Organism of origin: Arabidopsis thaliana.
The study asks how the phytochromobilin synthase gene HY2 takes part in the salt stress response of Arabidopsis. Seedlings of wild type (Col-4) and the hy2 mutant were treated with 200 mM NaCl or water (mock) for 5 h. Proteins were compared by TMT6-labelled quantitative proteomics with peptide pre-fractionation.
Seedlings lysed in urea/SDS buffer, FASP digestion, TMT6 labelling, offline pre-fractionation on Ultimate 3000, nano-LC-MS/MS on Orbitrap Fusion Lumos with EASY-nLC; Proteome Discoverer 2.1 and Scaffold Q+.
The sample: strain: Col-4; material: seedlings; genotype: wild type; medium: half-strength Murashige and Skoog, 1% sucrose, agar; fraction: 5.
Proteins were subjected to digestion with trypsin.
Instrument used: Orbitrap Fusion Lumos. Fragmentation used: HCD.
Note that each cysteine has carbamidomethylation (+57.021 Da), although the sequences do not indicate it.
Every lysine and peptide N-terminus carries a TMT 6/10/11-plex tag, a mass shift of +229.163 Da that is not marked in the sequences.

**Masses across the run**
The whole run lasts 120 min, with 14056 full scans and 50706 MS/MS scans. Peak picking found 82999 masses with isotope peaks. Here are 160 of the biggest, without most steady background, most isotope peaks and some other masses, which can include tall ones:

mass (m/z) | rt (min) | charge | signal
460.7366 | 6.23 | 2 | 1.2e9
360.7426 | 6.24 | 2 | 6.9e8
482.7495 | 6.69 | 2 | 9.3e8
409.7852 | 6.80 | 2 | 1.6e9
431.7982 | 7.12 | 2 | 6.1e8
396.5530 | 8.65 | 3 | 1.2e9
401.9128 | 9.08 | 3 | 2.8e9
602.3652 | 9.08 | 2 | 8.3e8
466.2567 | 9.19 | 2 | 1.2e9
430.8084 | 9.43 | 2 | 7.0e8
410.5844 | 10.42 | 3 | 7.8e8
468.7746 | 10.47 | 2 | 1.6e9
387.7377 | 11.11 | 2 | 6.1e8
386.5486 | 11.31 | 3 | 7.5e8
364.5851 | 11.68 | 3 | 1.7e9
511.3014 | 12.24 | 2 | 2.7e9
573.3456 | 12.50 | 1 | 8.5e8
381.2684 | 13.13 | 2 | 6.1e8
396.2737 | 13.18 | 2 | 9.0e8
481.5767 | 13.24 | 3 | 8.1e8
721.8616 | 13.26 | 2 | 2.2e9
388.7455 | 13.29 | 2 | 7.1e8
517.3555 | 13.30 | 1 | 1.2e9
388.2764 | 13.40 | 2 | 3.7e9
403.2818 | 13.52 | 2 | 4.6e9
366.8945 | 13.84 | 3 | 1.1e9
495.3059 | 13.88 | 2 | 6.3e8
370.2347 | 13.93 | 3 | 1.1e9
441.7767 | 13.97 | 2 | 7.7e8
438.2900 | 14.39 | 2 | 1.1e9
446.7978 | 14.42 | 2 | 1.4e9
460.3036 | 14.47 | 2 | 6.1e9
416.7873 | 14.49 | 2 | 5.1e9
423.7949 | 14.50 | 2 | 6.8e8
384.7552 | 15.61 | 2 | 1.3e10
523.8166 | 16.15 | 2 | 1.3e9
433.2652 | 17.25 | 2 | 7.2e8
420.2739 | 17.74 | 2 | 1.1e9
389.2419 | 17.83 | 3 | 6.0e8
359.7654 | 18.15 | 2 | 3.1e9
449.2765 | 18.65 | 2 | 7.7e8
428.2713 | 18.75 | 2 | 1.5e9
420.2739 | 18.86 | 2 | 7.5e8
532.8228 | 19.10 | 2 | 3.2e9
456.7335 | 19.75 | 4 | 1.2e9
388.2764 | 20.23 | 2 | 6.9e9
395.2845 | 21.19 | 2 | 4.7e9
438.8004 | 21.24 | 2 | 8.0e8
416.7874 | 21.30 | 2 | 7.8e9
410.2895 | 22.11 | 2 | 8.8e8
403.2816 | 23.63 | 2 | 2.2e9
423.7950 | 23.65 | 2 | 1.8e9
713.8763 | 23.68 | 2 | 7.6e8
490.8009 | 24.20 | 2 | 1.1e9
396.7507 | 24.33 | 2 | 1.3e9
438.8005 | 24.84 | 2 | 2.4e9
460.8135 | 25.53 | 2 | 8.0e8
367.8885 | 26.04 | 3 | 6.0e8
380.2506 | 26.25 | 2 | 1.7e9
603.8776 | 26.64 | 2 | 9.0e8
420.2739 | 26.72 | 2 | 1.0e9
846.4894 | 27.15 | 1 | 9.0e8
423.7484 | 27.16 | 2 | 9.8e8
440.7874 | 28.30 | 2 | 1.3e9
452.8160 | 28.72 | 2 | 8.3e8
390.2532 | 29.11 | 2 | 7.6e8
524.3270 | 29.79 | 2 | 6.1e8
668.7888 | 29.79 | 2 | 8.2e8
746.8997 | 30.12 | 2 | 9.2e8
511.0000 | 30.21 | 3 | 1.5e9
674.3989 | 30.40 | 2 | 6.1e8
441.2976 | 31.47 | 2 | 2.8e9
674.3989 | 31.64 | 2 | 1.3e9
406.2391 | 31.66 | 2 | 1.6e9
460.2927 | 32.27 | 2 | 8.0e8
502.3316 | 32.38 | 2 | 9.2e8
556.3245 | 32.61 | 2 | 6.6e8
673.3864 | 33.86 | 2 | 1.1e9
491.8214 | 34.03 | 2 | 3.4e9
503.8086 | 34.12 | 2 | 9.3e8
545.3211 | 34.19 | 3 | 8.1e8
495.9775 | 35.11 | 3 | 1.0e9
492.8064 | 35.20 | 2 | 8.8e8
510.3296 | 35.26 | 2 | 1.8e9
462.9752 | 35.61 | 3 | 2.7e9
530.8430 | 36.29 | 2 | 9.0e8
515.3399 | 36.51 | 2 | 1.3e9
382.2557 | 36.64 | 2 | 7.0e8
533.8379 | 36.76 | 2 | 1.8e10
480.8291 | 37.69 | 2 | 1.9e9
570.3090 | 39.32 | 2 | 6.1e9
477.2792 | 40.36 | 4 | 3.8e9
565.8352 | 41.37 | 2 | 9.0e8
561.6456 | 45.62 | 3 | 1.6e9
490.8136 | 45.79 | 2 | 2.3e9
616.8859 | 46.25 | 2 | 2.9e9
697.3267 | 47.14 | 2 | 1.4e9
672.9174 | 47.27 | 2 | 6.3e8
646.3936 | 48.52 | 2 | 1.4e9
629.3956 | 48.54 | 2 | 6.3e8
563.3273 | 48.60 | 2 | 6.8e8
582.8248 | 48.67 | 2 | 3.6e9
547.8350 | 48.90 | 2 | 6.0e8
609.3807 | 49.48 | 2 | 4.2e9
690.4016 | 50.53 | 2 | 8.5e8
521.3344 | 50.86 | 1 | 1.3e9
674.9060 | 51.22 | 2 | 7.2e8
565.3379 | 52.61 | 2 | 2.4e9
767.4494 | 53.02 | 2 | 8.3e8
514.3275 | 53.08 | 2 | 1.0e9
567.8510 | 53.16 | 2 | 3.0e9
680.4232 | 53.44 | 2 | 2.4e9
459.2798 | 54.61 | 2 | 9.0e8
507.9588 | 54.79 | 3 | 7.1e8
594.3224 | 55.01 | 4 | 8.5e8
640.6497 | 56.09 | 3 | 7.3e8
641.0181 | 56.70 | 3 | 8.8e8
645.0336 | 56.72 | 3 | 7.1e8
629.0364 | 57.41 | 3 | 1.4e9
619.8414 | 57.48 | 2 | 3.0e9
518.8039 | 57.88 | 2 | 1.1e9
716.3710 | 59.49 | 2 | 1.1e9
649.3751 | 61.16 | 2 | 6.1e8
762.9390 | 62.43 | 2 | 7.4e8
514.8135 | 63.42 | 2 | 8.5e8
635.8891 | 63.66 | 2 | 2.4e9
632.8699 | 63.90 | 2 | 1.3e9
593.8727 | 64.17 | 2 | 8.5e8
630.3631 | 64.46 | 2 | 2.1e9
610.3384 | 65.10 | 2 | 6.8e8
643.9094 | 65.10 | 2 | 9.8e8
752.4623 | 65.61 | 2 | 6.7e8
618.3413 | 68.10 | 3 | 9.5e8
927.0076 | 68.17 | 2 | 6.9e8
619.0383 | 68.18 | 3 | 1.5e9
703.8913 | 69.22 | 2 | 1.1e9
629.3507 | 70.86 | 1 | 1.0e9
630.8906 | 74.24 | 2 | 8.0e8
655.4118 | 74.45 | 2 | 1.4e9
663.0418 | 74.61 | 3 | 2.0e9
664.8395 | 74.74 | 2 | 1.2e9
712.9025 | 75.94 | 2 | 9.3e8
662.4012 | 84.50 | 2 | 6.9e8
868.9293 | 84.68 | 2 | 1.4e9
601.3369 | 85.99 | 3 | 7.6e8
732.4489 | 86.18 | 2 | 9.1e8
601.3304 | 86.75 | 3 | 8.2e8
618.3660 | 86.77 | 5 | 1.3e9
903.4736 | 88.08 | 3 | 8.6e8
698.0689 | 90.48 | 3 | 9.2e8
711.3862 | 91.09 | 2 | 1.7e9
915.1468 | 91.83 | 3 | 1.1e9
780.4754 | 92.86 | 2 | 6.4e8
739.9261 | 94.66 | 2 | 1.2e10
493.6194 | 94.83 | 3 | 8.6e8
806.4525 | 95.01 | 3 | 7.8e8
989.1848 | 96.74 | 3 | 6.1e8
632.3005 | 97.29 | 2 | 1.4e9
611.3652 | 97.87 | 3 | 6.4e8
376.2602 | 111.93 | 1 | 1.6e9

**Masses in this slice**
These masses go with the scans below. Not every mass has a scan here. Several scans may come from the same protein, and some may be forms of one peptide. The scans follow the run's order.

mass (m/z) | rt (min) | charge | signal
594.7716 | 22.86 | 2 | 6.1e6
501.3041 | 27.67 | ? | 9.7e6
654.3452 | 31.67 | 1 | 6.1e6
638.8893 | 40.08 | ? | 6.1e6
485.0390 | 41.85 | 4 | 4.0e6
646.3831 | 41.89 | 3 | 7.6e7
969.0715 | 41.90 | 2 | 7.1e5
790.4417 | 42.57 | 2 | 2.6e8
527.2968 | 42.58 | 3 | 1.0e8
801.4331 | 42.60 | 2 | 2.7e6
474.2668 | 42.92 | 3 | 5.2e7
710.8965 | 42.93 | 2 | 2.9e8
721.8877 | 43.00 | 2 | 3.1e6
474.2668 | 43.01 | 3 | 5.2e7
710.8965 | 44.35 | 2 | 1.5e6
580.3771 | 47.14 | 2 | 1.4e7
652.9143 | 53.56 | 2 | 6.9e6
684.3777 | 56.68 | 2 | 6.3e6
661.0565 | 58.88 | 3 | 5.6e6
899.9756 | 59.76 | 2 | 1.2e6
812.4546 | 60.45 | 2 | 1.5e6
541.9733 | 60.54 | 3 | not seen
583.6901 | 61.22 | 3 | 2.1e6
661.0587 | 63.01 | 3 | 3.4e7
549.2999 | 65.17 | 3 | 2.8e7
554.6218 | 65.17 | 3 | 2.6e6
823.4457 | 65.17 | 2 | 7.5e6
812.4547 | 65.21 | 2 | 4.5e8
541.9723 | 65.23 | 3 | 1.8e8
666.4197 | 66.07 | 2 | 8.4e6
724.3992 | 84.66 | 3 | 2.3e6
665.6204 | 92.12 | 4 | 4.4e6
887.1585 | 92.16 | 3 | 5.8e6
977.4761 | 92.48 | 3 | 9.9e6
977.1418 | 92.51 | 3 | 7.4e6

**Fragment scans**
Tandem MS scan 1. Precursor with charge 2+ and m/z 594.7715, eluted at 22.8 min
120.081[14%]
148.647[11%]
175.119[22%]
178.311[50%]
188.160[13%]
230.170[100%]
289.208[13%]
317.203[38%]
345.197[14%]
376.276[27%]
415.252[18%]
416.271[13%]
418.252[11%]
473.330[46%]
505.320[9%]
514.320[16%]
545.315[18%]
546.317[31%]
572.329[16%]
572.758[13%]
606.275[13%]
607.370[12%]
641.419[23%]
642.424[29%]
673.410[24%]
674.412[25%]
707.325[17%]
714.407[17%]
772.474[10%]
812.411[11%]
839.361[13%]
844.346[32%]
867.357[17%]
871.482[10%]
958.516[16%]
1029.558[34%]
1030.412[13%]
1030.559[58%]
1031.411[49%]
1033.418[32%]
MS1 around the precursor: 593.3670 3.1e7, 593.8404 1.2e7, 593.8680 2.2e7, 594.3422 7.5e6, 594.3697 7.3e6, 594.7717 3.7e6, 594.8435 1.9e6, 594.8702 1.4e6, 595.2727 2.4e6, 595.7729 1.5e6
Fragment matches:
y1 +R	175.119
y6	844.346
b1 +D	345.197
b3 +CT	606.275
b4 +T	707.325
b5 +C	867.357
a1	317.203
a5	839.361
imm F	120.081
tag ion	230.170
Candidate: DCTTCFR
Conf.: almost certain, 98%

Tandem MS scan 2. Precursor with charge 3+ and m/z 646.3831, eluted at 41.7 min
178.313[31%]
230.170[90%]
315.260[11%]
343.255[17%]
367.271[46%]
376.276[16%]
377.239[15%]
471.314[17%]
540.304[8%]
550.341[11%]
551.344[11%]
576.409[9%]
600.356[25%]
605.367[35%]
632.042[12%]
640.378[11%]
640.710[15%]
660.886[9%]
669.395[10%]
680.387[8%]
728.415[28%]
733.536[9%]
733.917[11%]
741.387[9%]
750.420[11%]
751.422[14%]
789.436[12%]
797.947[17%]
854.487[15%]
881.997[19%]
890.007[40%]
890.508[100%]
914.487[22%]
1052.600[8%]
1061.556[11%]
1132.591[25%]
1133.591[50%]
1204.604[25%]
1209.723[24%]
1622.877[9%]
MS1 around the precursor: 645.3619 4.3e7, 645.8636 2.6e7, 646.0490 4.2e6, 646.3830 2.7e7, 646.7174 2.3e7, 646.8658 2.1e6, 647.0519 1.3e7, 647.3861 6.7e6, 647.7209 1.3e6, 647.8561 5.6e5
Fragment matches:
y1 +K	376.276
y2 +K	733.536
y2^2	367.271
y6	1209.723
y6^2	605.367
y7^2 +Q	669.395
y8^2 +E	733.917
y9^2 +Q	797.947
b1 +L	343.255
b2 +Q	471.314
b3 +E	600.356
b4 +Q	728.415
b8	1204.604
y7-NH3^2	660.886
y9-NH3^2	789.436
a1	315.260
parent-H2O^3	640.378
parent-NH3^3	640.710
tag ion	230.170
Candidate: LQEQPTYDKK
Conf.: almost certain, 99%

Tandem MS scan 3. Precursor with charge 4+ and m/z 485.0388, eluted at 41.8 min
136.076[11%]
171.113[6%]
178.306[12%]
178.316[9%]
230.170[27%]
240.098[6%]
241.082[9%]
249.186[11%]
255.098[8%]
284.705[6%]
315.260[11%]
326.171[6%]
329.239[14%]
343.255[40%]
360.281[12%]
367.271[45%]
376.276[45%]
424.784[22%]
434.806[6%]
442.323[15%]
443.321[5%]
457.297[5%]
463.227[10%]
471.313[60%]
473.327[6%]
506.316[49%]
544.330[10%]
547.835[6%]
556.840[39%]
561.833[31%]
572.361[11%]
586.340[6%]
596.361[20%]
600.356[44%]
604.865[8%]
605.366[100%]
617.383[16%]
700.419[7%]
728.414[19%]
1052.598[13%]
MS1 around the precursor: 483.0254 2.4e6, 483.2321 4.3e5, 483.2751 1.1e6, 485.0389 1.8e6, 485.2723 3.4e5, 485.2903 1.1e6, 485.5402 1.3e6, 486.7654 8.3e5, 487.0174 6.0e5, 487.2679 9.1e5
The same neutral mass as scan 2, in a different charge state and at about the same time. Recurring here: scan 2's b1, b2, b3, b4, y1, y2^2 and y6^2.
Fragment matches:
y1 +K	376.276
y2^2 +K	367.271
y3^2 +D	424.784
y4^2 +Y	506.316
y5^2 +T	556.840
y6^2 +P	605.366
b1 +L	343.255
b2 +Q	471.313
b3 +E	600.356
b4 +Q	728.414
y5-H2O^2	547.835
y6-H2O^2	596.361
a1	315.260
a2	443.321
a3	572.361
a4	700.419
imm Y	136.076
tag ion	230.170
Candidate: LQEQPTYDKK
Conf.: almost certain, 99%

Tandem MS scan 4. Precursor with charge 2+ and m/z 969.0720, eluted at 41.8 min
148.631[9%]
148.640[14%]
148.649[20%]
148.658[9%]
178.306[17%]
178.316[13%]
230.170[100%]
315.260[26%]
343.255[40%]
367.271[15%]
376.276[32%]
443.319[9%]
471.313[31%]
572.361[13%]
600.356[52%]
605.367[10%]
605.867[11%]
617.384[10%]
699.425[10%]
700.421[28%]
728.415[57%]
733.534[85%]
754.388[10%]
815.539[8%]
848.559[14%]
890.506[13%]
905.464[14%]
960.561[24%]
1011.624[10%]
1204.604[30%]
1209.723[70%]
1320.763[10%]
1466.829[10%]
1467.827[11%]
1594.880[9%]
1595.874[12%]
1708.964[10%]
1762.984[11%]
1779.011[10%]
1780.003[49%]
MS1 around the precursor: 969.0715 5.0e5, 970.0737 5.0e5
Same neutral mass as scan 2, at another charge and at about the same time. Recurring here: scan 2's b2, b3, b4, b8, y1, y2, y6 and y6^2.
Fragment matches:
y1 +K	376.276
y2 +K	733.534
y3 +D	848.559
y4 +Y	1011.624
y6 +PT	1209.723
y6^2	605.367
y8 +EQ	1466.829
y9 +Q	1594.880
b1 +L	343.255
b2 +Q	471.313
b3 +E	600.356
b4 +Q	728.415
b8	1204.604
y7-NH3	1320.763
a1	315.260
a2	443.319
a3	572.361
a4	700.421
parent-NH3^2	960.561
tag ion	230.170
y6^2 isotope	605.867
y8 isotope	1467.827
y9 isotope	1595.874
Candidate: LQEQPTYDKK
Conf.: almost certain, 99%

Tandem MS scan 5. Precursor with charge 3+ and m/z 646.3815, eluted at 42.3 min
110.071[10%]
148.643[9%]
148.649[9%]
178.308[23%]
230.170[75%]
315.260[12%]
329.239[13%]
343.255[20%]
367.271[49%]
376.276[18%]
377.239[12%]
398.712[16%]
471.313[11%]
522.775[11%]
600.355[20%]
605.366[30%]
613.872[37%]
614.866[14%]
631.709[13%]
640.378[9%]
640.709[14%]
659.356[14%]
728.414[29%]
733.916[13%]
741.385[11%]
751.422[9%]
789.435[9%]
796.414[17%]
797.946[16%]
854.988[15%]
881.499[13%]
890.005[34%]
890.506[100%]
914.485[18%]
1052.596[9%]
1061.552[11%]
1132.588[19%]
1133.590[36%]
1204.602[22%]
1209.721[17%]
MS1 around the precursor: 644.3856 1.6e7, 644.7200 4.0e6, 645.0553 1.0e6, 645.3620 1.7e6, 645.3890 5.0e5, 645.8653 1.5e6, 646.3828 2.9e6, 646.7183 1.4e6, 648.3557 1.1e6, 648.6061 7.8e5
Same neutral mass as scan 3, at another charge. The peaks in common include that scan's b1, b2, b3, b4, y1, y2^2 and y6^2.
Fragment matches:
y1 +K	376.276
y2^2 +K	367.271
y6	1209.721
y6^2	605.366
y8^2 +EQ	733.916
y9^2 +Q	797.946
b1 +L	343.255
b2 +Q	471.313
b3 +E	600.355
b4 +Q	728.414
b8	1204.602
y9-NH3^2	789.435
a1	315.260
parent-H2O^3	640.378
parent-NH3^3	640.709
tag ion	230.170
Candidate: LQEQPTYDKK
Conf.: almost certain, 99%

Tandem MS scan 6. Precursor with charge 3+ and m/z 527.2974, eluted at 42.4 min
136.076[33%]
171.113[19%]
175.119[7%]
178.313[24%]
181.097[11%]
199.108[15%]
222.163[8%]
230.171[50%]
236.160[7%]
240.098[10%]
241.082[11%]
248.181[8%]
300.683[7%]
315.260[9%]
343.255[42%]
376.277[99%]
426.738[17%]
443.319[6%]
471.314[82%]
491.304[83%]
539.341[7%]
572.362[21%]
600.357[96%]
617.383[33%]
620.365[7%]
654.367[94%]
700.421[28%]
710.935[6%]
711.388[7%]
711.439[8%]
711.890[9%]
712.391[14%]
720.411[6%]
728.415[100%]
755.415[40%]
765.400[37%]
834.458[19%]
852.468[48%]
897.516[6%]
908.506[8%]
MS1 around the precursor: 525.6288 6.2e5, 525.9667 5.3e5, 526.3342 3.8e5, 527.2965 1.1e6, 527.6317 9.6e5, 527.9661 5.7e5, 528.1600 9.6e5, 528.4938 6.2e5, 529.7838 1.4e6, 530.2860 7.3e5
Relative to scan 5, the neutral mass is about 357.25 Da lighter. The peaks in common include that scan's b1, b2, b3, b4 and y1. Moved by the same mass, divided by the ion's charge: scan 5's y6 to 852.468 (y5 here), y6^2 to 426.738 (y5^2 here).
Fragment matches:
y1 +K	376.277
y2 +D	491.304
y3 +Y	654.367
y4 +T	755.415
y5 +P	852.468
y5^2	426.738
b1 +L	343.255
b2 +Q	471.314
b3 +E	600.357
b4 +Q	728.415
y5-H2O	834.458
b4-NH3	711.388
b6-H2O	908.506
a1	315.260
a2	443.319
a3	572.362
a4	700.421
int PT-CO	171.113
int PT-H2O	181.097
int PT	199.108
imm Y	136.076
tag ion	230.171
Candidate: LQEQPTYDK
Conf.: almost certain, 99%

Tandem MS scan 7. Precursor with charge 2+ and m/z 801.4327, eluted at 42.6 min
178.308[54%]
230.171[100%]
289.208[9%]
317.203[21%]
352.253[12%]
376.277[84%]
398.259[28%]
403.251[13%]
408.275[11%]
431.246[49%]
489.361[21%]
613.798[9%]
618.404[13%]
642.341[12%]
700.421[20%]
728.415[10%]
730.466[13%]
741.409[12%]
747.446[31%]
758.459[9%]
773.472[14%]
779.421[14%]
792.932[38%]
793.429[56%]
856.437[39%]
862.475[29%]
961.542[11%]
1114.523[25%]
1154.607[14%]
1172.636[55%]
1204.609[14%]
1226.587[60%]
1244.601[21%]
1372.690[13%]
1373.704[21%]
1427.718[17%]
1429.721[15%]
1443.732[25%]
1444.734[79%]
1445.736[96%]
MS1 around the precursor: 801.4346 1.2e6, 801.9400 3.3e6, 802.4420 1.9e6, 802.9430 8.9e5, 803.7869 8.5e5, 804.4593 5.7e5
Fragment matches: -
Candidate: no peptide assigned

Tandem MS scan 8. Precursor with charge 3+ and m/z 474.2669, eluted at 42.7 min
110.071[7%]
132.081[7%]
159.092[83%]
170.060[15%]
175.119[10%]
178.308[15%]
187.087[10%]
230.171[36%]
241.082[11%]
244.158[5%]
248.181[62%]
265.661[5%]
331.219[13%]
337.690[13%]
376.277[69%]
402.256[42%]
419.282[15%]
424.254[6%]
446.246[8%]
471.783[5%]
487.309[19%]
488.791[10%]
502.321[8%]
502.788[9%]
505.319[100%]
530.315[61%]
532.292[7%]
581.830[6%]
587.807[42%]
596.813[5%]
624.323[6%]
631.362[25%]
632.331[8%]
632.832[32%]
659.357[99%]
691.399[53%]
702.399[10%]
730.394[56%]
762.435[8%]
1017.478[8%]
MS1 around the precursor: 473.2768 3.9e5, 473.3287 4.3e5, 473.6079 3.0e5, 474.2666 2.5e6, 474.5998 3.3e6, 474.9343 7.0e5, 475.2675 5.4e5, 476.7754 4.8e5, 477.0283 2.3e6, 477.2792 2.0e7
Fragment matches:
y1 +K	376.277
y2 +E	505.319
y3 +W	691.399
y4 +A	762.435
y5^2 +E	446.246
b1 +T	331.219
b2 +A	402.256
b3 +Q	530.315
b4 +E	659.357
b5 +A	730.394
y2-H2O	487.309
y2-H2O^2	244.158
y3-NH3^2	337.690
a3	502.321
a4	631.362
a5	702.399
imm W	159.092
tag ion	230.171
Candidate: TAQEAWEK
Conf.: almost certain, 99%

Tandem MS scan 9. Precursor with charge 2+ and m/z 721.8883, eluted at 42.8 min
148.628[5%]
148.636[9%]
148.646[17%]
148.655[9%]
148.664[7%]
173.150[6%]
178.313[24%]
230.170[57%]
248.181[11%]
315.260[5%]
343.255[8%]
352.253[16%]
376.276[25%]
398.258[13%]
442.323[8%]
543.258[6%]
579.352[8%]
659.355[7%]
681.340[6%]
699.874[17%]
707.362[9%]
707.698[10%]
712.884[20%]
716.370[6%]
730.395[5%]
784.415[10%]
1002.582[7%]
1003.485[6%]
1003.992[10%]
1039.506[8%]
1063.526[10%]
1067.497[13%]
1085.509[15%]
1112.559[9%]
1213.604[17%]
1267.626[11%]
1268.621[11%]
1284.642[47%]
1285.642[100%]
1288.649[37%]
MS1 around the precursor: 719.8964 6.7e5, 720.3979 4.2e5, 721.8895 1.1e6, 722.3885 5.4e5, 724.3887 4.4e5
Fragment matches:
y1 +K	376.276
y4 +AWE[+21.9819]	784.415
y7 +AQE	1112.559
b4	659.355
b5 +A	730.395
b7 +WE[+21.9819]	1067.497
a7	1039.506
parent-H2O^2	712.884
tag ion	230.170
Candidate: TAQEAWEK, carrying a sodium ion in place of a proton (+21.982 Da) at an undetermined site
Conf.: about even, 40%
Other possibilities: none of these, about even, 60%

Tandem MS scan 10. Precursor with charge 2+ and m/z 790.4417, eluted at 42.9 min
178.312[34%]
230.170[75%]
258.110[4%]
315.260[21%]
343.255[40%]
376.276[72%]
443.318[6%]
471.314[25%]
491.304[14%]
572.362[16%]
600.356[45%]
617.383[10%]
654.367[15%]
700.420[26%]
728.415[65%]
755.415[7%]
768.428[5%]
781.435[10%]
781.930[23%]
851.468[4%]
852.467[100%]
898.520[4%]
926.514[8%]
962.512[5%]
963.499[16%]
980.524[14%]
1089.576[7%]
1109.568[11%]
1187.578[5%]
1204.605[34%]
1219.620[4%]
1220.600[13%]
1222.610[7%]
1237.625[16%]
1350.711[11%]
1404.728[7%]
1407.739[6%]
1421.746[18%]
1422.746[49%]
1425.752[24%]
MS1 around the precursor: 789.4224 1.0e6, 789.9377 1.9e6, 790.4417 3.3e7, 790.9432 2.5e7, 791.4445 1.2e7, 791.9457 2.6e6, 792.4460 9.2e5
Same neutral mass as scan 6, in a different charge state and at about the same time. The peaks in common include that scan's b2, b3, b4, y1, y2, y3, y4 and y5.
Fragment matches:
y1 +K	376.276
y2 +D	491.304
y3 +Y	654.367
y4 +T	755.415
y5 +P	852.467
y6 +Q	980.524
y7 +E	1109.568
y8 +Q	1237.625
b1 +L	343.255
b2 +Q	471.314
b3 +E	600.356
b4 +Q	728.415
b6 +PT	926.514
b7 +Y	1089.576
b8 +D	1204.605
y6-H2O	962.512
y6-NH3	963.499
y8-H2O	1219.620
y8-NH3	1220.600
b8-NH3	1187.578
a1	315.260
a2	443.318
a3	572.362
a4	700.420
a6	898.520
parent-H2O^2	781.435
parent-NH3^2	781.930
int QE	258.110
tag ion	230.170
Candidate: LQEQPTYDK
Conf.: almost certain, 99%

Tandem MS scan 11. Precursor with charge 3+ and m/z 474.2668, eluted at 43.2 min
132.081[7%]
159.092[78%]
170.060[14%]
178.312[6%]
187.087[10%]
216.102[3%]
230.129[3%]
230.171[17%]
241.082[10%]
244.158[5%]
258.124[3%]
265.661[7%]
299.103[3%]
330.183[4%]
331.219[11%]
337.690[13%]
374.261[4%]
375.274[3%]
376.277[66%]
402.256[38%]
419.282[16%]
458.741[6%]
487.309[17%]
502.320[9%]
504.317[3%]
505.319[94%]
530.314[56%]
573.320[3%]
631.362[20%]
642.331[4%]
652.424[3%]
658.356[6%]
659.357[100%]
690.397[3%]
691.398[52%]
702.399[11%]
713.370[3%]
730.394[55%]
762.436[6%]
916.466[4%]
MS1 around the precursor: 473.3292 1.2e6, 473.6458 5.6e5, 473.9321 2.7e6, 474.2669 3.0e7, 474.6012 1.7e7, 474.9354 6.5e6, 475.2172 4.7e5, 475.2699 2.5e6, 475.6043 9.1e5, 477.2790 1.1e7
Same precursor as scan 8. The peaks in common include scan 8's b2, b3, b4, b5, y1, y2, y3 and y4.
Fragment matches:
y1 +K	376.277
y2 +E	505.319
y3 +W	691.398
y4 +A	762.436
b1 +T	331.219
b2 +A	402.256
b3 +Q	530.314
b4 +E	659.357
b5 +A	730.394
b6 +W	916.466
y2-H2O	487.309
y2-H2O^2	244.158
y3-NH3^2	337.690
b4-NH3	642.331
b5-NH3	713.370
a2	374.261
a3	502.320
a4	631.362
a5	702.399
int AW-CO	230.129
int AW	258.124
imm W	159.092
tag ion	230.171
Candidate: TAQEAWEK
Conf.: almost certain, 99%

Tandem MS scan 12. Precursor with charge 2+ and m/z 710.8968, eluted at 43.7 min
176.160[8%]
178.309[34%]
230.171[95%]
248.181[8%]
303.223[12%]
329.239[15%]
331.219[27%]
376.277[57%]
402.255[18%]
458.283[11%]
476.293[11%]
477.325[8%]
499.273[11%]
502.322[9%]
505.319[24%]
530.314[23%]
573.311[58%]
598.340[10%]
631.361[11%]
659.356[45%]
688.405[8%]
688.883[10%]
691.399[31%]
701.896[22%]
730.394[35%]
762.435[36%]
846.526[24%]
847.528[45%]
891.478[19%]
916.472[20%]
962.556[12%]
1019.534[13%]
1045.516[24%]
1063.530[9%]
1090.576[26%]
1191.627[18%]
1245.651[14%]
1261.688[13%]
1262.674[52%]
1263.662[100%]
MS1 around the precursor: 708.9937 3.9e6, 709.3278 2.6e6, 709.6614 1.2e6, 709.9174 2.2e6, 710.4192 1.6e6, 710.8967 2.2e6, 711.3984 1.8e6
The same neutral mass as scan 8, at another charge. Shared peaks include scan 8's b2, b3, b4, b5, y1, y2, y3 and y4.
Fragment matches:
y1 +K	376.277
y2 +E	505.319
y3 +W	691.399
y4 +A	762.435
y5 +E	891.478
y6 +Q	1019.534
y7 +A	1090.576
b1 +T	331.219
b2 +A	402.255
b3 +Q	530.314
b4 +E	659.356
b5 +A	730.394
b6 +W	916.472
b7 +E	1045.516
a1	303.223
a3	502.322
a4	631.361
parent-H2O^2	701.896
tag ion	230.171
Candidate: TAQEAWEK
Conf.: almost certain, 99%

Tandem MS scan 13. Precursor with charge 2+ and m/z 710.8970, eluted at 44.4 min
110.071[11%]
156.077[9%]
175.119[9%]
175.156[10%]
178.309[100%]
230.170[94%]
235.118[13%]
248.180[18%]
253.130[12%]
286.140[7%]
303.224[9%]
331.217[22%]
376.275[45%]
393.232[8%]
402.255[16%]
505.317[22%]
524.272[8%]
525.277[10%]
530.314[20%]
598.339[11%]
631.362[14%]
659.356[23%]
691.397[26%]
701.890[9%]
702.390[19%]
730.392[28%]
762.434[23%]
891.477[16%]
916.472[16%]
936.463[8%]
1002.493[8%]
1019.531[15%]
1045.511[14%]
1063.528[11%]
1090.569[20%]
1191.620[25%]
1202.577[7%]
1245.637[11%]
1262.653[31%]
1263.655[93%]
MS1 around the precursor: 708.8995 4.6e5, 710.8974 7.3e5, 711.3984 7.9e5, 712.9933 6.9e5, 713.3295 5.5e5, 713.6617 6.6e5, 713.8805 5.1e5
Same precursor as scan 12. Recurring here: that scan's b7, y1, y2, y3, y4, y5, y6 and y7.
Fragment matches:
y1 +K	376.275
y2 +E	505.317
y3 +W	691.397
y4 +A	762.434
y5 +E	891.477
y6 +Q	1019.531
y7 +A	1090.569
b1 +T	331.217
b2 +A	402.255
b3 +Q	530.314
b4 +E	659.356
b5 +A	730.392
b6 +W	916.472
b7 +E	1045.511
a1	303.224
a4	631.362
parent-H2O^2	701.890
tag ion	230.170
Candidate: TAQEAWEK
Conf.: almost certain, 99%

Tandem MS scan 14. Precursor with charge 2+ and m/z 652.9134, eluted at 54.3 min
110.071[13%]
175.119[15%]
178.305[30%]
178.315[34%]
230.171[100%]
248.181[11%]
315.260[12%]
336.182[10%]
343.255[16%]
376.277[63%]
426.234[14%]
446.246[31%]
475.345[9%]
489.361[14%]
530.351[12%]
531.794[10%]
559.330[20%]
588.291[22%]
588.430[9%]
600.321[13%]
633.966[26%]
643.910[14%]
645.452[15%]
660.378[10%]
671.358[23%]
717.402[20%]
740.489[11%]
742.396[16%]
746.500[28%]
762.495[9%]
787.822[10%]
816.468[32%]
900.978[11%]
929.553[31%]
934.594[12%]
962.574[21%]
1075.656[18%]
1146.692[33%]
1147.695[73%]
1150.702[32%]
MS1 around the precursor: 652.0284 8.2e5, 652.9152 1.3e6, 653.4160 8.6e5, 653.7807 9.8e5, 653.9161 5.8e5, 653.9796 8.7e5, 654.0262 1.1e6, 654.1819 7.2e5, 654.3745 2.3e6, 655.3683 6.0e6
Fragment matches:
y1 +K	376.277
y2 +I	489.361
y3 +V	588.430
y4 +G	645.452
y5 +T	746.500
b2 +SE	446.246
b3 +I	559.330
b4 +T	660.378
b5 +G	717.402
b6 +V	816.468
b7 +I	929.553
parent-H2O^2	643.910
tag ion	230.171
Candidate: SEITGVIK
Conf.: almost certain, 99%

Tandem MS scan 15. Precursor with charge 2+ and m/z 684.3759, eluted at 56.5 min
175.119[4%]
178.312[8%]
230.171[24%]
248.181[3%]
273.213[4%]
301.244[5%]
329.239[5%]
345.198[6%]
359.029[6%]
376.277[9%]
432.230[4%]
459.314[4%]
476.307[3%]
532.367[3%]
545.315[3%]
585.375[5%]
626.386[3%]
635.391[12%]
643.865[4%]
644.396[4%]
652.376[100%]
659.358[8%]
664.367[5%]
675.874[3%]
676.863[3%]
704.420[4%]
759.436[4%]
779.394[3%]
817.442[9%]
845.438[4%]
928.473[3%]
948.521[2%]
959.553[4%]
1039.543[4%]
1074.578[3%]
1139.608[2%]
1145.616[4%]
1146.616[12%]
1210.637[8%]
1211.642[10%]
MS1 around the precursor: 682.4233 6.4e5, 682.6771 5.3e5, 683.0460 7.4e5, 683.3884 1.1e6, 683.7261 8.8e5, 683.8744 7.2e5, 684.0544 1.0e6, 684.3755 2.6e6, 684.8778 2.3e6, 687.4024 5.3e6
Fragment matches:
y1 +K	376.277
b1 +D	345.198
b2 +S	432.230
b3 +L	545.315
b4 +N	659.358
b5 +W	845.438
y2-CH4SO	459.314
y4-CH4SO	759.436
y6-CH4SO	959.553
b6-CH4SO	928.473
a5	817.442
parent-CH4SO^2	652.376
tag ion	230.171
Candidate: DSLNWM[+15.9949]K
Conf.: highly likely, 90%
Likely co-fragmented peptide: VFIDQCK (2+), giving b2 476.307, y3 664.367, b4 704.420, y4 779.394, y6 1039.543

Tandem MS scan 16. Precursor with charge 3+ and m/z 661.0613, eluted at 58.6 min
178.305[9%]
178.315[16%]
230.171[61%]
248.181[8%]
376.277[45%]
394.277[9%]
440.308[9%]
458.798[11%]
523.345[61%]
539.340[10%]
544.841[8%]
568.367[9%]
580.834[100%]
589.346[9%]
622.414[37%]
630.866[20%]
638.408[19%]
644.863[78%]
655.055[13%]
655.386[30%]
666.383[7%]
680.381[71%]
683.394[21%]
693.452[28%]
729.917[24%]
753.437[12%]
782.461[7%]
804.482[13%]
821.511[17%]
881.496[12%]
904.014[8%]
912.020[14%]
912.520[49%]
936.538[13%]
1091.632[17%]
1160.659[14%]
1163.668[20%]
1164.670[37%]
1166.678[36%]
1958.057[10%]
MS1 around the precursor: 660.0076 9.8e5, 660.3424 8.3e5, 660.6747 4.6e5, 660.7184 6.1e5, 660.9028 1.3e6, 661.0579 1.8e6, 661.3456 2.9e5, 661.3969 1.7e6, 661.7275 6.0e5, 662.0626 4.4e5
Fragment matches:
y1 +K	376.277
y2 +F	523.345
y3 +V	622.414
y4 +A	693.452
y5 +Q	821.511
y6 +D	936.538
b3^2 +KLS	394.277
b4^2 +E	458.798
b6 +ED	1160.659
b6^2	580.834
b7^2 +Q	644.863
b8^2 +A	680.381
b9^2 +V	729.917
y5-NH3	804.482
parent-H2O^3	655.055
parent-NH3^3	655.386
tag ion	230.171
Candidate: KLSEEDQAVFK
Conf.: almost certain, 99%

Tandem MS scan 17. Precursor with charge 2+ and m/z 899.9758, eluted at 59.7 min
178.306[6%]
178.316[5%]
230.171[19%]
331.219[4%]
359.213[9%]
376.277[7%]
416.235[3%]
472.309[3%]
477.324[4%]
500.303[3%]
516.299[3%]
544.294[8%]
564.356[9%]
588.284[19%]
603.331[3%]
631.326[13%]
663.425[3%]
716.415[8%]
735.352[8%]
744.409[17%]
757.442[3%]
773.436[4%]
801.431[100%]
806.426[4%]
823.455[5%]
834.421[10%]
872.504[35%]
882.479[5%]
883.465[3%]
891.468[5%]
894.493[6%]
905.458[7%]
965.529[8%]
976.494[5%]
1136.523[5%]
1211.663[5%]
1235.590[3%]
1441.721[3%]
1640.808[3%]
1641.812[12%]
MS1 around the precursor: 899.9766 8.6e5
Fragment matches:
y1 +K	376.277
y2 +T	477.324
y3 +S	564.356
y4 +V	663.425
y5 +C	823.455
y6 +A	894.493
y7 +A	965.529
y9 +FV	1211.663
b1 +E	359.213
b2 +G	416.235
b4 +GD	588.284
b5 +F	735.352
b6 +V	834.421
b7 +A	905.458
b8 +A	976.494
b9 +C	1136.523
b10 +V	1235.590
y5-NH3	806.426
a1	331.219
parent-NH3^2	891.468
tag ion	230.171
Candidate: EGGDFVAACVSTK
Conf.: almost certain, 99%

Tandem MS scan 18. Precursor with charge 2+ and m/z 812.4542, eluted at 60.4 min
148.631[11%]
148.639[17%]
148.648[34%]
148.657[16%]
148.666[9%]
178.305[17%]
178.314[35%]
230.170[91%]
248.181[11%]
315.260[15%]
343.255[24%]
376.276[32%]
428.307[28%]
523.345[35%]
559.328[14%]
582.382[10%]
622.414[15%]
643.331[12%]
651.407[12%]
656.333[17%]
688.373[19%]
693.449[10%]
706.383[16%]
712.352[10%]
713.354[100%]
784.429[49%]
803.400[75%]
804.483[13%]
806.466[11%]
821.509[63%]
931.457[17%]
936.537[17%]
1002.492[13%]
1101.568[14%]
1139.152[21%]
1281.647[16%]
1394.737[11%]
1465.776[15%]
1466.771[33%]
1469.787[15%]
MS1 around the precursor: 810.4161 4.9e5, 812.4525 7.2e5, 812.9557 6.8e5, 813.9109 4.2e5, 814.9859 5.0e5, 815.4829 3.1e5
Against scan 16, the neutral mass is about 357.27 Da lighter. Recurring here: scan 16's y1, y2, y3, y4, y5 and y6. Moved by the same mass: that scan's b6 to 803.400 (b5 here).
Fragment matches:
y1 +K	376.276
y2 +F	523.345
y3 +V	622.414
y4 +A	693.449
y5 +Q	821.509
y6 +D	936.537
y9 +SEE	1281.647
b1 +L	343.255
b3 +SE	559.328
b4 +E	688.373
b5 +D	803.400
b6 +Q	931.457
b7 +A	1002.492
b8 +V	1101.568
y5-NH3	804.483
a1	315.260
tag ion	230.170
Candidate: LSEEDQAVFK
Conf.: almost certain, 99%

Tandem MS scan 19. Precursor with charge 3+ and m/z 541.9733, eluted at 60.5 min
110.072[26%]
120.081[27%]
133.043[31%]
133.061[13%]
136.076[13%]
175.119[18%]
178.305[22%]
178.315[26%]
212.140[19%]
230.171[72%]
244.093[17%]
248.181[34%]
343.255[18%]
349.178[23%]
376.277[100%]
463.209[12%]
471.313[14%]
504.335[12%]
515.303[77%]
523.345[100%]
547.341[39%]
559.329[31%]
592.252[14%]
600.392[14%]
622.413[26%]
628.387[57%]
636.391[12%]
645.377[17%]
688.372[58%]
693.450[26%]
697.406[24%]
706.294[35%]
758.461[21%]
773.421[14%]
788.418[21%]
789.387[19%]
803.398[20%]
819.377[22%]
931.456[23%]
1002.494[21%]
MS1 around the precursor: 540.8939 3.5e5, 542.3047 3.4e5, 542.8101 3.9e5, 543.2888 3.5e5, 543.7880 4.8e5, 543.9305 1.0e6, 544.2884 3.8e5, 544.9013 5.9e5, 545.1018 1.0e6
Same neutral mass as scan 18, at another charge and at about the same time. The peaks in common include that scan's b4, b5, b6, b7, y1, y2, y3 and y4.
Fragment matches:
y1 +K	376.277
y2 +F	523.345
y3 +V	622.413
y4 +A	693.450
b1 +L	343.255
b3 +SE	559.329
b4 +E	688.372
b5 +D	803.398
b6 +Q	931.456
b7 +A	1002.494
imm F	120.081
tag ion	230.171
Candidate: LSEEDQAVFK
Conf.: almost certain, 99%

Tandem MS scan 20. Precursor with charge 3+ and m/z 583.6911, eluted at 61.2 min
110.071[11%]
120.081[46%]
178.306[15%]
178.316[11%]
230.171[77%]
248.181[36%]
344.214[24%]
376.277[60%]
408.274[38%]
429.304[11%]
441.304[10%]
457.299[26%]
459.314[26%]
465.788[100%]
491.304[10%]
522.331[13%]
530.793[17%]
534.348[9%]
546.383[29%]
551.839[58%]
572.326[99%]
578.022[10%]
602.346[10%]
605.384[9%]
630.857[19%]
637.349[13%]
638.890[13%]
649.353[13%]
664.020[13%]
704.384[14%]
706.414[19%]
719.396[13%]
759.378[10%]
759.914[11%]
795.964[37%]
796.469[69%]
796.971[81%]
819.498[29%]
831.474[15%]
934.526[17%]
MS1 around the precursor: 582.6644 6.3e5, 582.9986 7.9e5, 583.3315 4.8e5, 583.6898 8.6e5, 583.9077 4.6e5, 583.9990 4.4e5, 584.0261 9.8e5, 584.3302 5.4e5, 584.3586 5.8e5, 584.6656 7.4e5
Fragment matches:
y1 +K	376.277
y3 +GI	546.383
y4 +C	706.414
y5 +L	819.498
y6 +D	934.526
b3^2 +KIN[+0.9840]	408.274
b4^2 +D	465.788
b5^2 +L	522.331
b6^2 +C	602.346
b7^2 +G	630.857
parent-NH3^3	578.022
tag ion	230.171
Candidate: KIN[+0.9840]DLCGIK
Conf.: almost certain, 98%

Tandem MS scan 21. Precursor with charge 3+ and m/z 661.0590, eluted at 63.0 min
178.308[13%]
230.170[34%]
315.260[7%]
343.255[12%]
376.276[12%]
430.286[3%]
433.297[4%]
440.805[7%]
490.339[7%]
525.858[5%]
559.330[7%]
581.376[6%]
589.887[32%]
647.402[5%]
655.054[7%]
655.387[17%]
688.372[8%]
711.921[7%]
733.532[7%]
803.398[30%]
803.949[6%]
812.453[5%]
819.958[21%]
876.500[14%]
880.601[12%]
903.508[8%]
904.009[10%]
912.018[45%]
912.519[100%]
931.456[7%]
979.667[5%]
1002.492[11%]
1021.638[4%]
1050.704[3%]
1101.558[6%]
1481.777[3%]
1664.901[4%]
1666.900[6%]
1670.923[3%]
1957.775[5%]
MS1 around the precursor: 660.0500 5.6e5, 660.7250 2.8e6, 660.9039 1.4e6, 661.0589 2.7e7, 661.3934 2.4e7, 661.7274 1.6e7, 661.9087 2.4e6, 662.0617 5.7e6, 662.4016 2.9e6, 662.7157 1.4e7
Against scan 19, the neutral mass is about 357.26 Da heavier. Shared peaks include scan 19's b1, b3, b4, b5, b6, b7 and y1. Shifted by that mass: scan 19's y2 to 880.601 (y3 here), y3 to 979.667 (y4 here), y4 to 1050.704 (y5 here).
Fragment matches:
y1 +K	376.276
y2 +K	733.532
y3 +F	880.601
y3^2	440.805
y4 +V	979.667
y4^2	490.339
y5 +A	1050.704
y5^2	525.858
y6^2 +Q	589.887
y7^2 +D	647.402
y8^2 +E	711.921
y10^2 +SE	819.958
b1 +L	343.255
b2 +S	430.286
b3 +E	559.330
b4 +E	688.372
b5 +D	803.398
b6 +Q	931.456
b7 +A	1002.492
b8 +V	1101.558
y6-NH3^2	581.376
a1	315.260
parent-H2O^3	655.054
parent-NH3^3	655.387
tag ion	230.170
Candidate: LSEEDQAVFKK
Conf.: almost certain, 99%

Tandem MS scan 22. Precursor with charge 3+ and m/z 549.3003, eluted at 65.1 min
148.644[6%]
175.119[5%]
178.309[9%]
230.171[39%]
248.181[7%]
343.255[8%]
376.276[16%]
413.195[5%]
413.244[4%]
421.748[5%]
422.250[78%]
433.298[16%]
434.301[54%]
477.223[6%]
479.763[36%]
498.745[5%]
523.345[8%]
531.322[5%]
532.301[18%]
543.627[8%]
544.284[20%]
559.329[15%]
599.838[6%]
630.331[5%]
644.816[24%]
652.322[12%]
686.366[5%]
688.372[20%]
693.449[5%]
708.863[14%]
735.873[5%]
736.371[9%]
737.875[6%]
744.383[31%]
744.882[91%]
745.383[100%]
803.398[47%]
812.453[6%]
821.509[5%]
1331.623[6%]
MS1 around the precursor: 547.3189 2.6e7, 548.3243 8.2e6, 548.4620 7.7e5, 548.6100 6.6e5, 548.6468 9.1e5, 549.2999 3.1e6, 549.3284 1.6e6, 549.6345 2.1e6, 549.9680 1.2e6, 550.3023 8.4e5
Compared with scan 19, this peptide measures about 21.98 Da heavier. Shared peaks include that scan's b1, b3, b4, y1, y2 and y4.
Fragment matches:
y1 +K	376.276
y2 +F	523.345
y4 +AV	693.449
y5 +Q	821.509
y6^2 +D[+21.9819]	479.763
y7^2 +E	544.284
y9^2 +SE	652.322
b1 +L	343.255
b3 +SE	559.329
b4 +E	688.372
parent-NH3^3	543.627
tag ion	230.171
Candidate: LSEEDQAVFK with a sodium ion in place of a proton (+21.982 Da); the site is not settled
Conf.: highly likely, 90%

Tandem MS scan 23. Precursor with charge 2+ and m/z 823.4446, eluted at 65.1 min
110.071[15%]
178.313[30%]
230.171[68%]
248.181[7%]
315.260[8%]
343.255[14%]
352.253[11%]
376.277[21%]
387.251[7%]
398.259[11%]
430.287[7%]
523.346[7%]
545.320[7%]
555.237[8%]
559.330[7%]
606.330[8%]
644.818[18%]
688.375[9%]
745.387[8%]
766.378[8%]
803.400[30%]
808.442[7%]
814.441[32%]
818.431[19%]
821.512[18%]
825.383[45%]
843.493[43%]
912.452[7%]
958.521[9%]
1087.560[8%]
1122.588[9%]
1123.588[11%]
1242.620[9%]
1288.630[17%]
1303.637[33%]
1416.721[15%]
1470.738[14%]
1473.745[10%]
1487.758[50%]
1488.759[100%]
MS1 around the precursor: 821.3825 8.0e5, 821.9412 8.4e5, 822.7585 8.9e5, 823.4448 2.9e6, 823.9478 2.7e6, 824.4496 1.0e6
The same neutral mass as scan 22, at another charge and at about the same time. Recurring here: scan 22's b1, b3, b4, y1, y2 and y5.
Fragment matches:
y1 +K	376.277
y2 +F	523.346
y5 +QAV	821.512
y6 +D[+21.9819]	958.521
y7 +E	1087.560
y9 +SE	1303.637
b1 +L	343.255
b2 +S	430.287
b3 +E	559.330
b4 +E	688.375
b5 +D[+21.9819]	825.383
a1	315.260
parent-H2O^2	814.441
tag ion	230.171
Candidate: LSEEDQAVFK and a sodium ion in place of a proton (+21.982 Da), position not fixed by the fragments
Conf.: highly likely, 90%

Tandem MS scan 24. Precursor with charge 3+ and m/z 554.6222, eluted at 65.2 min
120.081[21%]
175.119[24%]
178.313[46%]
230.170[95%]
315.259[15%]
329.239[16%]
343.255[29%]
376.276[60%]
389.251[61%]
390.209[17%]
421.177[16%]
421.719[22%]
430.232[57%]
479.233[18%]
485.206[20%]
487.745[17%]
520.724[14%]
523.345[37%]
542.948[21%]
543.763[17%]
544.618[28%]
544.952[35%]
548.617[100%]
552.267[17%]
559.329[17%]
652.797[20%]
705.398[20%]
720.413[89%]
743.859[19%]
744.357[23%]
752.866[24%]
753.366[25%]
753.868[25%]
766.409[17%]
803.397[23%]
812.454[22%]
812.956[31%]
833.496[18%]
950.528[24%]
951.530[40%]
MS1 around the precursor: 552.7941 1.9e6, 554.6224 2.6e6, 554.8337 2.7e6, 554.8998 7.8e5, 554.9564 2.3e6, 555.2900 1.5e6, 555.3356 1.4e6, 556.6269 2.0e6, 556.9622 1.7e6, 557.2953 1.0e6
Fragment matches: -
Candidate: unidentified

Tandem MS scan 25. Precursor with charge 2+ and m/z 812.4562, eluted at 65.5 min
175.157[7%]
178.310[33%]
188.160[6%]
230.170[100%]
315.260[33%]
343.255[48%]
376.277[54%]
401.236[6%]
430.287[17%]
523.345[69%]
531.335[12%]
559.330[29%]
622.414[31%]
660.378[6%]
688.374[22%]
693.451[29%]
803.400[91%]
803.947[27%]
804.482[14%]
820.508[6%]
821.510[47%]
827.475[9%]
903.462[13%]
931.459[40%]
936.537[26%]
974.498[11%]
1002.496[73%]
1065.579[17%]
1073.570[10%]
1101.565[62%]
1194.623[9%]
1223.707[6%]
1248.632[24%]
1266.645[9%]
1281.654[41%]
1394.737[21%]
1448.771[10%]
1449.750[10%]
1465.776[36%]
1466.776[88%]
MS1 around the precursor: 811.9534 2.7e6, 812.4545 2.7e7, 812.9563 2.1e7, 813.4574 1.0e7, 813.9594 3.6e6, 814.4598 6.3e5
Same neutral mass as scan 19, at another charge, but 5 min later. Recurring here: scan 19's b4, b5, b6, b7, y1, y2, y3 and y4.
Fragment matches:
y1 +K	376.277
y2 +F	523.345
y3 +V	622.414
y4 +A	693.451
y5 +Q	821.510
y6 +D	936.537
y7 +E	1065.579
y8 +E	1194.623
y9 +S	1281.654
b1 +L	343.255
b2 +S	430.287
b3 +E	559.330
b4 +E	688.374
b5 +D	803.400
b6 +Q	931.459
b7 +A	1002.496
b8 +V	1101.565
b9 +F	1248.632
y5-NH3	804.482
a1	315.260
a3	531.335
a4	660.378
a6	903.462
a7	974.498
a8	1073.570
parent-NH3^2	803.947
tag ion	230.170
Candidate: LSEEDQAVFK
Conf.: almost certain, 99%

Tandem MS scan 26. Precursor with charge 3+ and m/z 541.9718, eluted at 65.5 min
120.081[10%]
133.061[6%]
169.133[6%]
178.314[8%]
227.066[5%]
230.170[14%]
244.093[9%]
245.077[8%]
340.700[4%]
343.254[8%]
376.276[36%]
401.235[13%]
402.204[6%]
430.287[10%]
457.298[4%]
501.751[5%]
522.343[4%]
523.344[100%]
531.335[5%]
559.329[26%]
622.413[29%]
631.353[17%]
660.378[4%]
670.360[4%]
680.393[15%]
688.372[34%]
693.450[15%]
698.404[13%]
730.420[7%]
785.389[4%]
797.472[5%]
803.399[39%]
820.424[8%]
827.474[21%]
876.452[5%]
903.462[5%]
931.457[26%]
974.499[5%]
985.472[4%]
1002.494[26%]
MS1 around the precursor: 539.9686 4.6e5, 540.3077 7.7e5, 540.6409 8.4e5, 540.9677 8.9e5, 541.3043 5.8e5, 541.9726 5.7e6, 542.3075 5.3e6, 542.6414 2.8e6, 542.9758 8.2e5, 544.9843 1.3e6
The same neutral mass as scan 18, in a different charge state, but 5 min later. Shared peaks include scan 18's b4, b5, b6, b7, y1, y2, y3 and y4.
Fragment matches:
y1 +K	376.276
y2 +F	523.344
y3 +V	622.413
y4 +A	693.450
b1 +L	343.254
b2 +S	430.287
b3 +E	559.329
b4 +E	688.372
b5 +D	803.399
b6 +Q	931.457
b7 +A	1002.494
b4-H2O	670.360
b5-H2O	785.389
b7-NH3	985.472
a3	531.335
a4	660.378
a6	903.462
a7	974.499
int ED-H2O	227.066
int DQ	244.093
int ED	245.077
imm F	120.081
tag ion	230.170
Candidate: LSEEDQAVFK
Conf.: almost certain, 99%

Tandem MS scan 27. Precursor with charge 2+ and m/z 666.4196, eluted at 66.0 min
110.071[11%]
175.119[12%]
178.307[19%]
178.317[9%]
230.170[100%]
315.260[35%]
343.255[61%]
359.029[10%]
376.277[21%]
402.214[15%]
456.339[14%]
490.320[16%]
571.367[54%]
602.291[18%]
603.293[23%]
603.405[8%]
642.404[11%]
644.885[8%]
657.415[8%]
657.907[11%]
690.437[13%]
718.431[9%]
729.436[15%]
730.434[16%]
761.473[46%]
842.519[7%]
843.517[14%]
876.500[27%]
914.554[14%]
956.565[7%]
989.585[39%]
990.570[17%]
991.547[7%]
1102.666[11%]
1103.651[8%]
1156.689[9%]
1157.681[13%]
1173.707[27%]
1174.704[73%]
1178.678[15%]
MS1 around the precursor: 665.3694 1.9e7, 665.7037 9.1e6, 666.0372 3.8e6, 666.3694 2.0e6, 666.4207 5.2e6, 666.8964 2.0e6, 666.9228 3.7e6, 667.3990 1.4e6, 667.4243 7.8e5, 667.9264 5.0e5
Fragment matches:
y1 +K	376.277
y2 +N	490.320
y3 +L	603.405
y4 +S	690.437
y5 +A	761.473
y6 +D	876.500
y7 +L	989.585
b1 +I	343.255
b2 +L	456.339
b3 +D	571.367
b4 +A	642.404
b5 +S	729.436
b6 +L	842.519
b7 +N	956.565
a1	315.260
parent-H2O^2	657.415
parent-NH3^2	657.907
tag ion	230.170
Candidate: ILDASLNK
Conf.: almost certain, 99%

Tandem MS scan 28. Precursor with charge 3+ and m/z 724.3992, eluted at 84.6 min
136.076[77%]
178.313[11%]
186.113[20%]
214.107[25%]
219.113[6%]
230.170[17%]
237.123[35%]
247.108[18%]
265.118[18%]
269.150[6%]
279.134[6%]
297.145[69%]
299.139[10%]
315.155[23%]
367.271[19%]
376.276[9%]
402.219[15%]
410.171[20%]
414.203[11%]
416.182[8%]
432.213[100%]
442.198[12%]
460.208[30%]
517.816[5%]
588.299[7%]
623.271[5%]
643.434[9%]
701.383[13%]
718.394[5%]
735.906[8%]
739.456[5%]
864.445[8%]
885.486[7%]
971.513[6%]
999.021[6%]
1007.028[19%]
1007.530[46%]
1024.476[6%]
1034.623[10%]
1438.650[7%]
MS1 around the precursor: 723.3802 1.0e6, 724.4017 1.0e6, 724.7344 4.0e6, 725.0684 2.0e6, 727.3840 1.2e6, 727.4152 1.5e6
Fragment matches:
y1 +K	376.276
y2^2 +K	367.271
y5 +GED	1034.623
y5^2	517.816
y8^2 +YCI	735.906
y10^2 +WI	885.486
b2 +GD	402.219
b3 +W	588.299
b4 +I	701.383
b5 +Y	864.445
b6 +C	1024.476
b10	1438.650
parent-H2O^3	718.394
imm Y	136.076
tag ion	230.170
Candidate: GDWIYCIGEDKK
Conf.: almost certain, 99%

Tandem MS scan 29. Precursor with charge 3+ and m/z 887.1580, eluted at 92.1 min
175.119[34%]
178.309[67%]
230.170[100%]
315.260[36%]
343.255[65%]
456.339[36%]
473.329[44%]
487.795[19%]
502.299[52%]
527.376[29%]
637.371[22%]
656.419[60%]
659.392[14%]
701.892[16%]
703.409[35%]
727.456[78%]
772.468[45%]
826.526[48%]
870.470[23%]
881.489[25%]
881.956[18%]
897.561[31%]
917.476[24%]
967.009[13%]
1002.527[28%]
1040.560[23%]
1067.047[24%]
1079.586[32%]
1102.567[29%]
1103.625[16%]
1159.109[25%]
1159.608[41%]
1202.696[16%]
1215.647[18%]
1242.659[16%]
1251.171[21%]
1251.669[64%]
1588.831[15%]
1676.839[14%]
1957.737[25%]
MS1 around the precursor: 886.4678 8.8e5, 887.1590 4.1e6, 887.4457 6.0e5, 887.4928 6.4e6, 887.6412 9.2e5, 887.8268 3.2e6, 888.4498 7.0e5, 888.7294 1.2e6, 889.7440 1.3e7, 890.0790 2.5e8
Fragment matches:
y1 +R	175.119
y4 +EVV	502.299
y6^2 +KD	487.795
y7 +E	1103.625
y8 +V	1202.696
y9^2 +A	637.371
y10^2 +E	701.892
y12 +GE	1588.831
y14^2 +SS	881.956
y15^2 +A	917.476
y16^2 +V	967.009
y17^2 +A	1002.527
y18^2 +E	1067.047
y19^2 +A	1102.567
y20^2 +L	1159.109
b1 +I	343.255
b2 +L	456.339
b3 +A	527.376
b4 +E	656.419
b5 +A	727.456
b6 +V	826.526
b7 +A	897.561
b17^2	1079.586
a1	315.260
parent-NH3^3	881.489
tag ion	230.170
y20^2 isotope	1159.608
Candidate: ILAEAVASSGEEAVEKDEVVR
Conf.: almost certain, 99%

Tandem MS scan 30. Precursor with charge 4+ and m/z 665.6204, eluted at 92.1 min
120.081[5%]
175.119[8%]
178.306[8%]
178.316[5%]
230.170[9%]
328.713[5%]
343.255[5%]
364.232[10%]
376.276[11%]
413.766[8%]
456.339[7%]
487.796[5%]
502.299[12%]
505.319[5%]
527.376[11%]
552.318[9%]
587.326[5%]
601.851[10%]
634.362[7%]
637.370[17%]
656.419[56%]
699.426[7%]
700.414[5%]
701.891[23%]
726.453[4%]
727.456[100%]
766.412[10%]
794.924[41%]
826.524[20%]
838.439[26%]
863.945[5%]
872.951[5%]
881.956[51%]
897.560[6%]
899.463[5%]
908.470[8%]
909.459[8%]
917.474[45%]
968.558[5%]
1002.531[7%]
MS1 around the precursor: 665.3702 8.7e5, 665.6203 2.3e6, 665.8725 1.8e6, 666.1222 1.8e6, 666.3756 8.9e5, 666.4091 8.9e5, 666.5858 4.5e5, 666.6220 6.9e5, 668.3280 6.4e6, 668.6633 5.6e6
Same neutral mass as scan 29, in a different charge state and at about the same time. Recurring here: scan 29's y1, y4, y6^2, y9^2, y10^2, y14^2, y15^2 and y17^2.
Fragment matches:
y1 +R	175.119
y4 +EVV	502.299
y6^2 +KD	487.796
y7^2 +E	552.318
y8^2 +V	601.851
y9^2 +A	637.370
y10^2 +E	701.891
y11^2 +E	766.412
y12^2 +G	794.924
y13^2 +S	838.439
y14^2 +S	881.956
y15^2 +A	917.474
y17^2 +AV	1002.531
b1 +I	343.255
b2 +L	456.339
b3 +A	527.376
b4 +E	656.419
b5 +A	727.456
b6 +V	826.524
b7 +A	897.560
y14-H2O^2	872.951
y15-H2O^2	908.470
tag ion	230.170
Candidate: ILAEAVASSGEEAVEKDEVVR
Conf.: almost certain, 99%

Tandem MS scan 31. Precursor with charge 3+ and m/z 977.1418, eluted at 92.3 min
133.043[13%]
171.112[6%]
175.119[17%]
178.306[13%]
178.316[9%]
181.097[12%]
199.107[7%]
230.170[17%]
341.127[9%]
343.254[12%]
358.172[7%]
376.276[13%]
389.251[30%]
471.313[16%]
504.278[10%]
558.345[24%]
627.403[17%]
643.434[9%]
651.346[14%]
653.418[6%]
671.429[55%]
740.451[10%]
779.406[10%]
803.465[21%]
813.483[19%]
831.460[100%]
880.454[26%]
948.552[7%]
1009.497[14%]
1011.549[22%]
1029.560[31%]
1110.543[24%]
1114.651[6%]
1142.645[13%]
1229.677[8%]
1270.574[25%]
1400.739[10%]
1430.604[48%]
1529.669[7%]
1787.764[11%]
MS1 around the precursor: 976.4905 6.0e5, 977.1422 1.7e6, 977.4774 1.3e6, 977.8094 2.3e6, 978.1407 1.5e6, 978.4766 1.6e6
Fragment matches:
y1 +R	175.119
y3 +TL	389.251
y4 +D	504.278
y5 +F	651.346
y6 +Q	779.406
y7 +T	880.454
y8 +E	1009.497
y9 +T	1110.543
y10 +C	1270.574
y11 +C	1430.604
y12 +V	1529.669
y15 +SGN	1787.764
b1 +I	343.254
b2 +Q	471.313
b3 +S	558.345
b4 +L	671.429
b5 +C	831.460
b7 +PT	1029.560
b8 +I	1142.645
b9 +S	1229.677
b11 +GN	1400.739
b4-H2O	653.418
b7-H2O	1011.549
a4	643.434
a5	803.465
a8	1114.651
int PT-CO	171.112
int PT-H2O	181.097
int PT	199.107
int SGNV	358.172
imm C(cam)	133.043
tag ion	230.170
Candidate: IQSLCPTISGNVCCTETQFDTLR
Conf.: almost certain, 99%

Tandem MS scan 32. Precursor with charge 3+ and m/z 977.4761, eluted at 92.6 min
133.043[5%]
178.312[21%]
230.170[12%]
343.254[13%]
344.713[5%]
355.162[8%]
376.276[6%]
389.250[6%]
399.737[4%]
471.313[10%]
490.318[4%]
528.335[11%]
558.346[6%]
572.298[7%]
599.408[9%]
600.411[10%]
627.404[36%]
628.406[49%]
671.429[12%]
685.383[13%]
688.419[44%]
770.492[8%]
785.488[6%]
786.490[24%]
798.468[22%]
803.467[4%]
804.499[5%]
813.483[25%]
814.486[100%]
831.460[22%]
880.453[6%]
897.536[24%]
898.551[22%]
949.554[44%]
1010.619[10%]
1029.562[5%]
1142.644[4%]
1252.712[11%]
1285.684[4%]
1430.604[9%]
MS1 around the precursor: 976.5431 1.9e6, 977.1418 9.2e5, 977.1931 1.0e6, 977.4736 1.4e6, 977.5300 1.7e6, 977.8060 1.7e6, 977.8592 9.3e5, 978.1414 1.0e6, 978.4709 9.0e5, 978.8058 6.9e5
Fragment matches:
y3 +TLR	389.250
y7	880.453
y11	1430.604
b1 +I	343.254
b2 +Q	471.313
b3 +S	558.346
b4 +L	671.429
b5 +C	831.460
b7 +PT	1029.562
b8 +I	1142.644
a5	803.467
imm C(cam)	133.043
tag ion	230.170
Candidate: IQSLCPTISGNVCCTETQFDTLR as its M+1 isotope
Conf.: highly likely, 90%

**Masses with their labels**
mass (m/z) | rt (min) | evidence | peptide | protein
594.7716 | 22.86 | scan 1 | DCTTCFR | ATNPC1-2
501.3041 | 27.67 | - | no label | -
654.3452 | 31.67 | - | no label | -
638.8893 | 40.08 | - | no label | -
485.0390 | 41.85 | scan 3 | LQEQPTYDKK | TCTP1
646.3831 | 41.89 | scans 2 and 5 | LQEQPTYDKK | TCTP1
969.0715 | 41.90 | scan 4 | LQEQPTYDKK | TCTP1
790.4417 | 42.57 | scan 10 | LQEQPTYDK | TCTP1
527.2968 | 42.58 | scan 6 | LQEQPTYDK | TCTP1
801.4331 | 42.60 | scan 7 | no label | -
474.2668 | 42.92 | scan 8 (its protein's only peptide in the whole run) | TAQEAWEK | CURT1B (rests on one peptide)
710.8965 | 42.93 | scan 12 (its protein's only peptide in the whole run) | TAQEAWEK | CURT1B (rests on one peptide)
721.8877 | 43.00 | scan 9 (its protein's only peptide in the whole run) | TAQEAWEK with a sodium ion in place of a proton (+21.982 Da) (unlocalised) (only a guess) | CURT1B, if the peptide is right (rests on one peptide)
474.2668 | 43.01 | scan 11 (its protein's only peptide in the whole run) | TAQEAWEK | CURT1B (rests on one peptide)
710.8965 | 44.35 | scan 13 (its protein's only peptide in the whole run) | TAQEAWEK | CURT1B (rests on one peptide)
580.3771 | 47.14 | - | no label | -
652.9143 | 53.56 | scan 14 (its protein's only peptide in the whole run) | SEITGVIK | UP3 (rests on one peptide)
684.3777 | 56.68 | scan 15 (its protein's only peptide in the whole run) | DSLNWM[+15.9949]K | FMT (rests on one peptide)
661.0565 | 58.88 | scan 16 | KLSEEDQAVFK | TCTP1
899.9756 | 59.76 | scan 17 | EGGDFVAACVSTK | SMU1
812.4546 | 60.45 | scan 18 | LSEEDQAVFK | TCTP1
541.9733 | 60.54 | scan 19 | LSEEDQAVFK | TCTP1
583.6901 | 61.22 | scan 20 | KIN[+0.9840]DLCGIK | RPT1A (or a close relative)
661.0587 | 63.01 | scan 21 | LSEEDQAVFKK | TCTP1
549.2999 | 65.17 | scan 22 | LSEEDQAVFK with a sodium ion in place of a proton (+21.982 Da); the site is not settled | TCTP1
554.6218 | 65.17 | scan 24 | no label | -
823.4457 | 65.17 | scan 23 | LSEEDQAVFK and a sodium ion in place of a proton (+21.982 Da), position not fixed by the fragments | TCTP1
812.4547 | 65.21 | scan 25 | LSEEDQAVFK | TCTP1
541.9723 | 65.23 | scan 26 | LSEEDQAVFK | TCTP1
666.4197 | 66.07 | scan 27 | ILDASLNK | ANN4
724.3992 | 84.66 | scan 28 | GDWIYCIGEDKK | SMU1
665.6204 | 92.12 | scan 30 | ILAEAVASSGEEAVEKDEVVR | ANN4
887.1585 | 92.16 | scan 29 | ILAEAVASSGEEAVEKDEVVR | ANN4
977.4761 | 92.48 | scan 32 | IQSLCPTISGNVCCTETQFDTLR as its M+1 isotope | ATNPC1-2
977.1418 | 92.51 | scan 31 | IQSLCPTISGNVCCTETQFDTLR | ATNPC1-2

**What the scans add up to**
- Scans 1, 31 and 32: 2 peptides of Patched family protein (ATNPC1-2, F4JTN1). These scans cover residues 72-94 and 1005-1011 of its 1297 residues.
- Scans 2, 3, 4, 5, 6, 10, 16, 18, 19, 21, 22, 23, 25 and 26: 5 peptides of Translationally-controlled tumor protein 1 (TCTP1, P31265). These scans cover residues 76-85 and 101-112 of its 168 residues.
- Scans 17 and 28: 2 peptides of Suppressor of mec-8 and unc-52 protein homolog 1 (SMU1, Q8W117). These scans cover residues 439-463 of its 511 residues.
- Scans 27, 29 and 30: 2 peptides of Annexin D4 (ANN4, Q9ZVJ6). These scans cover residues 177-197 and 249-256 of its 319 residues.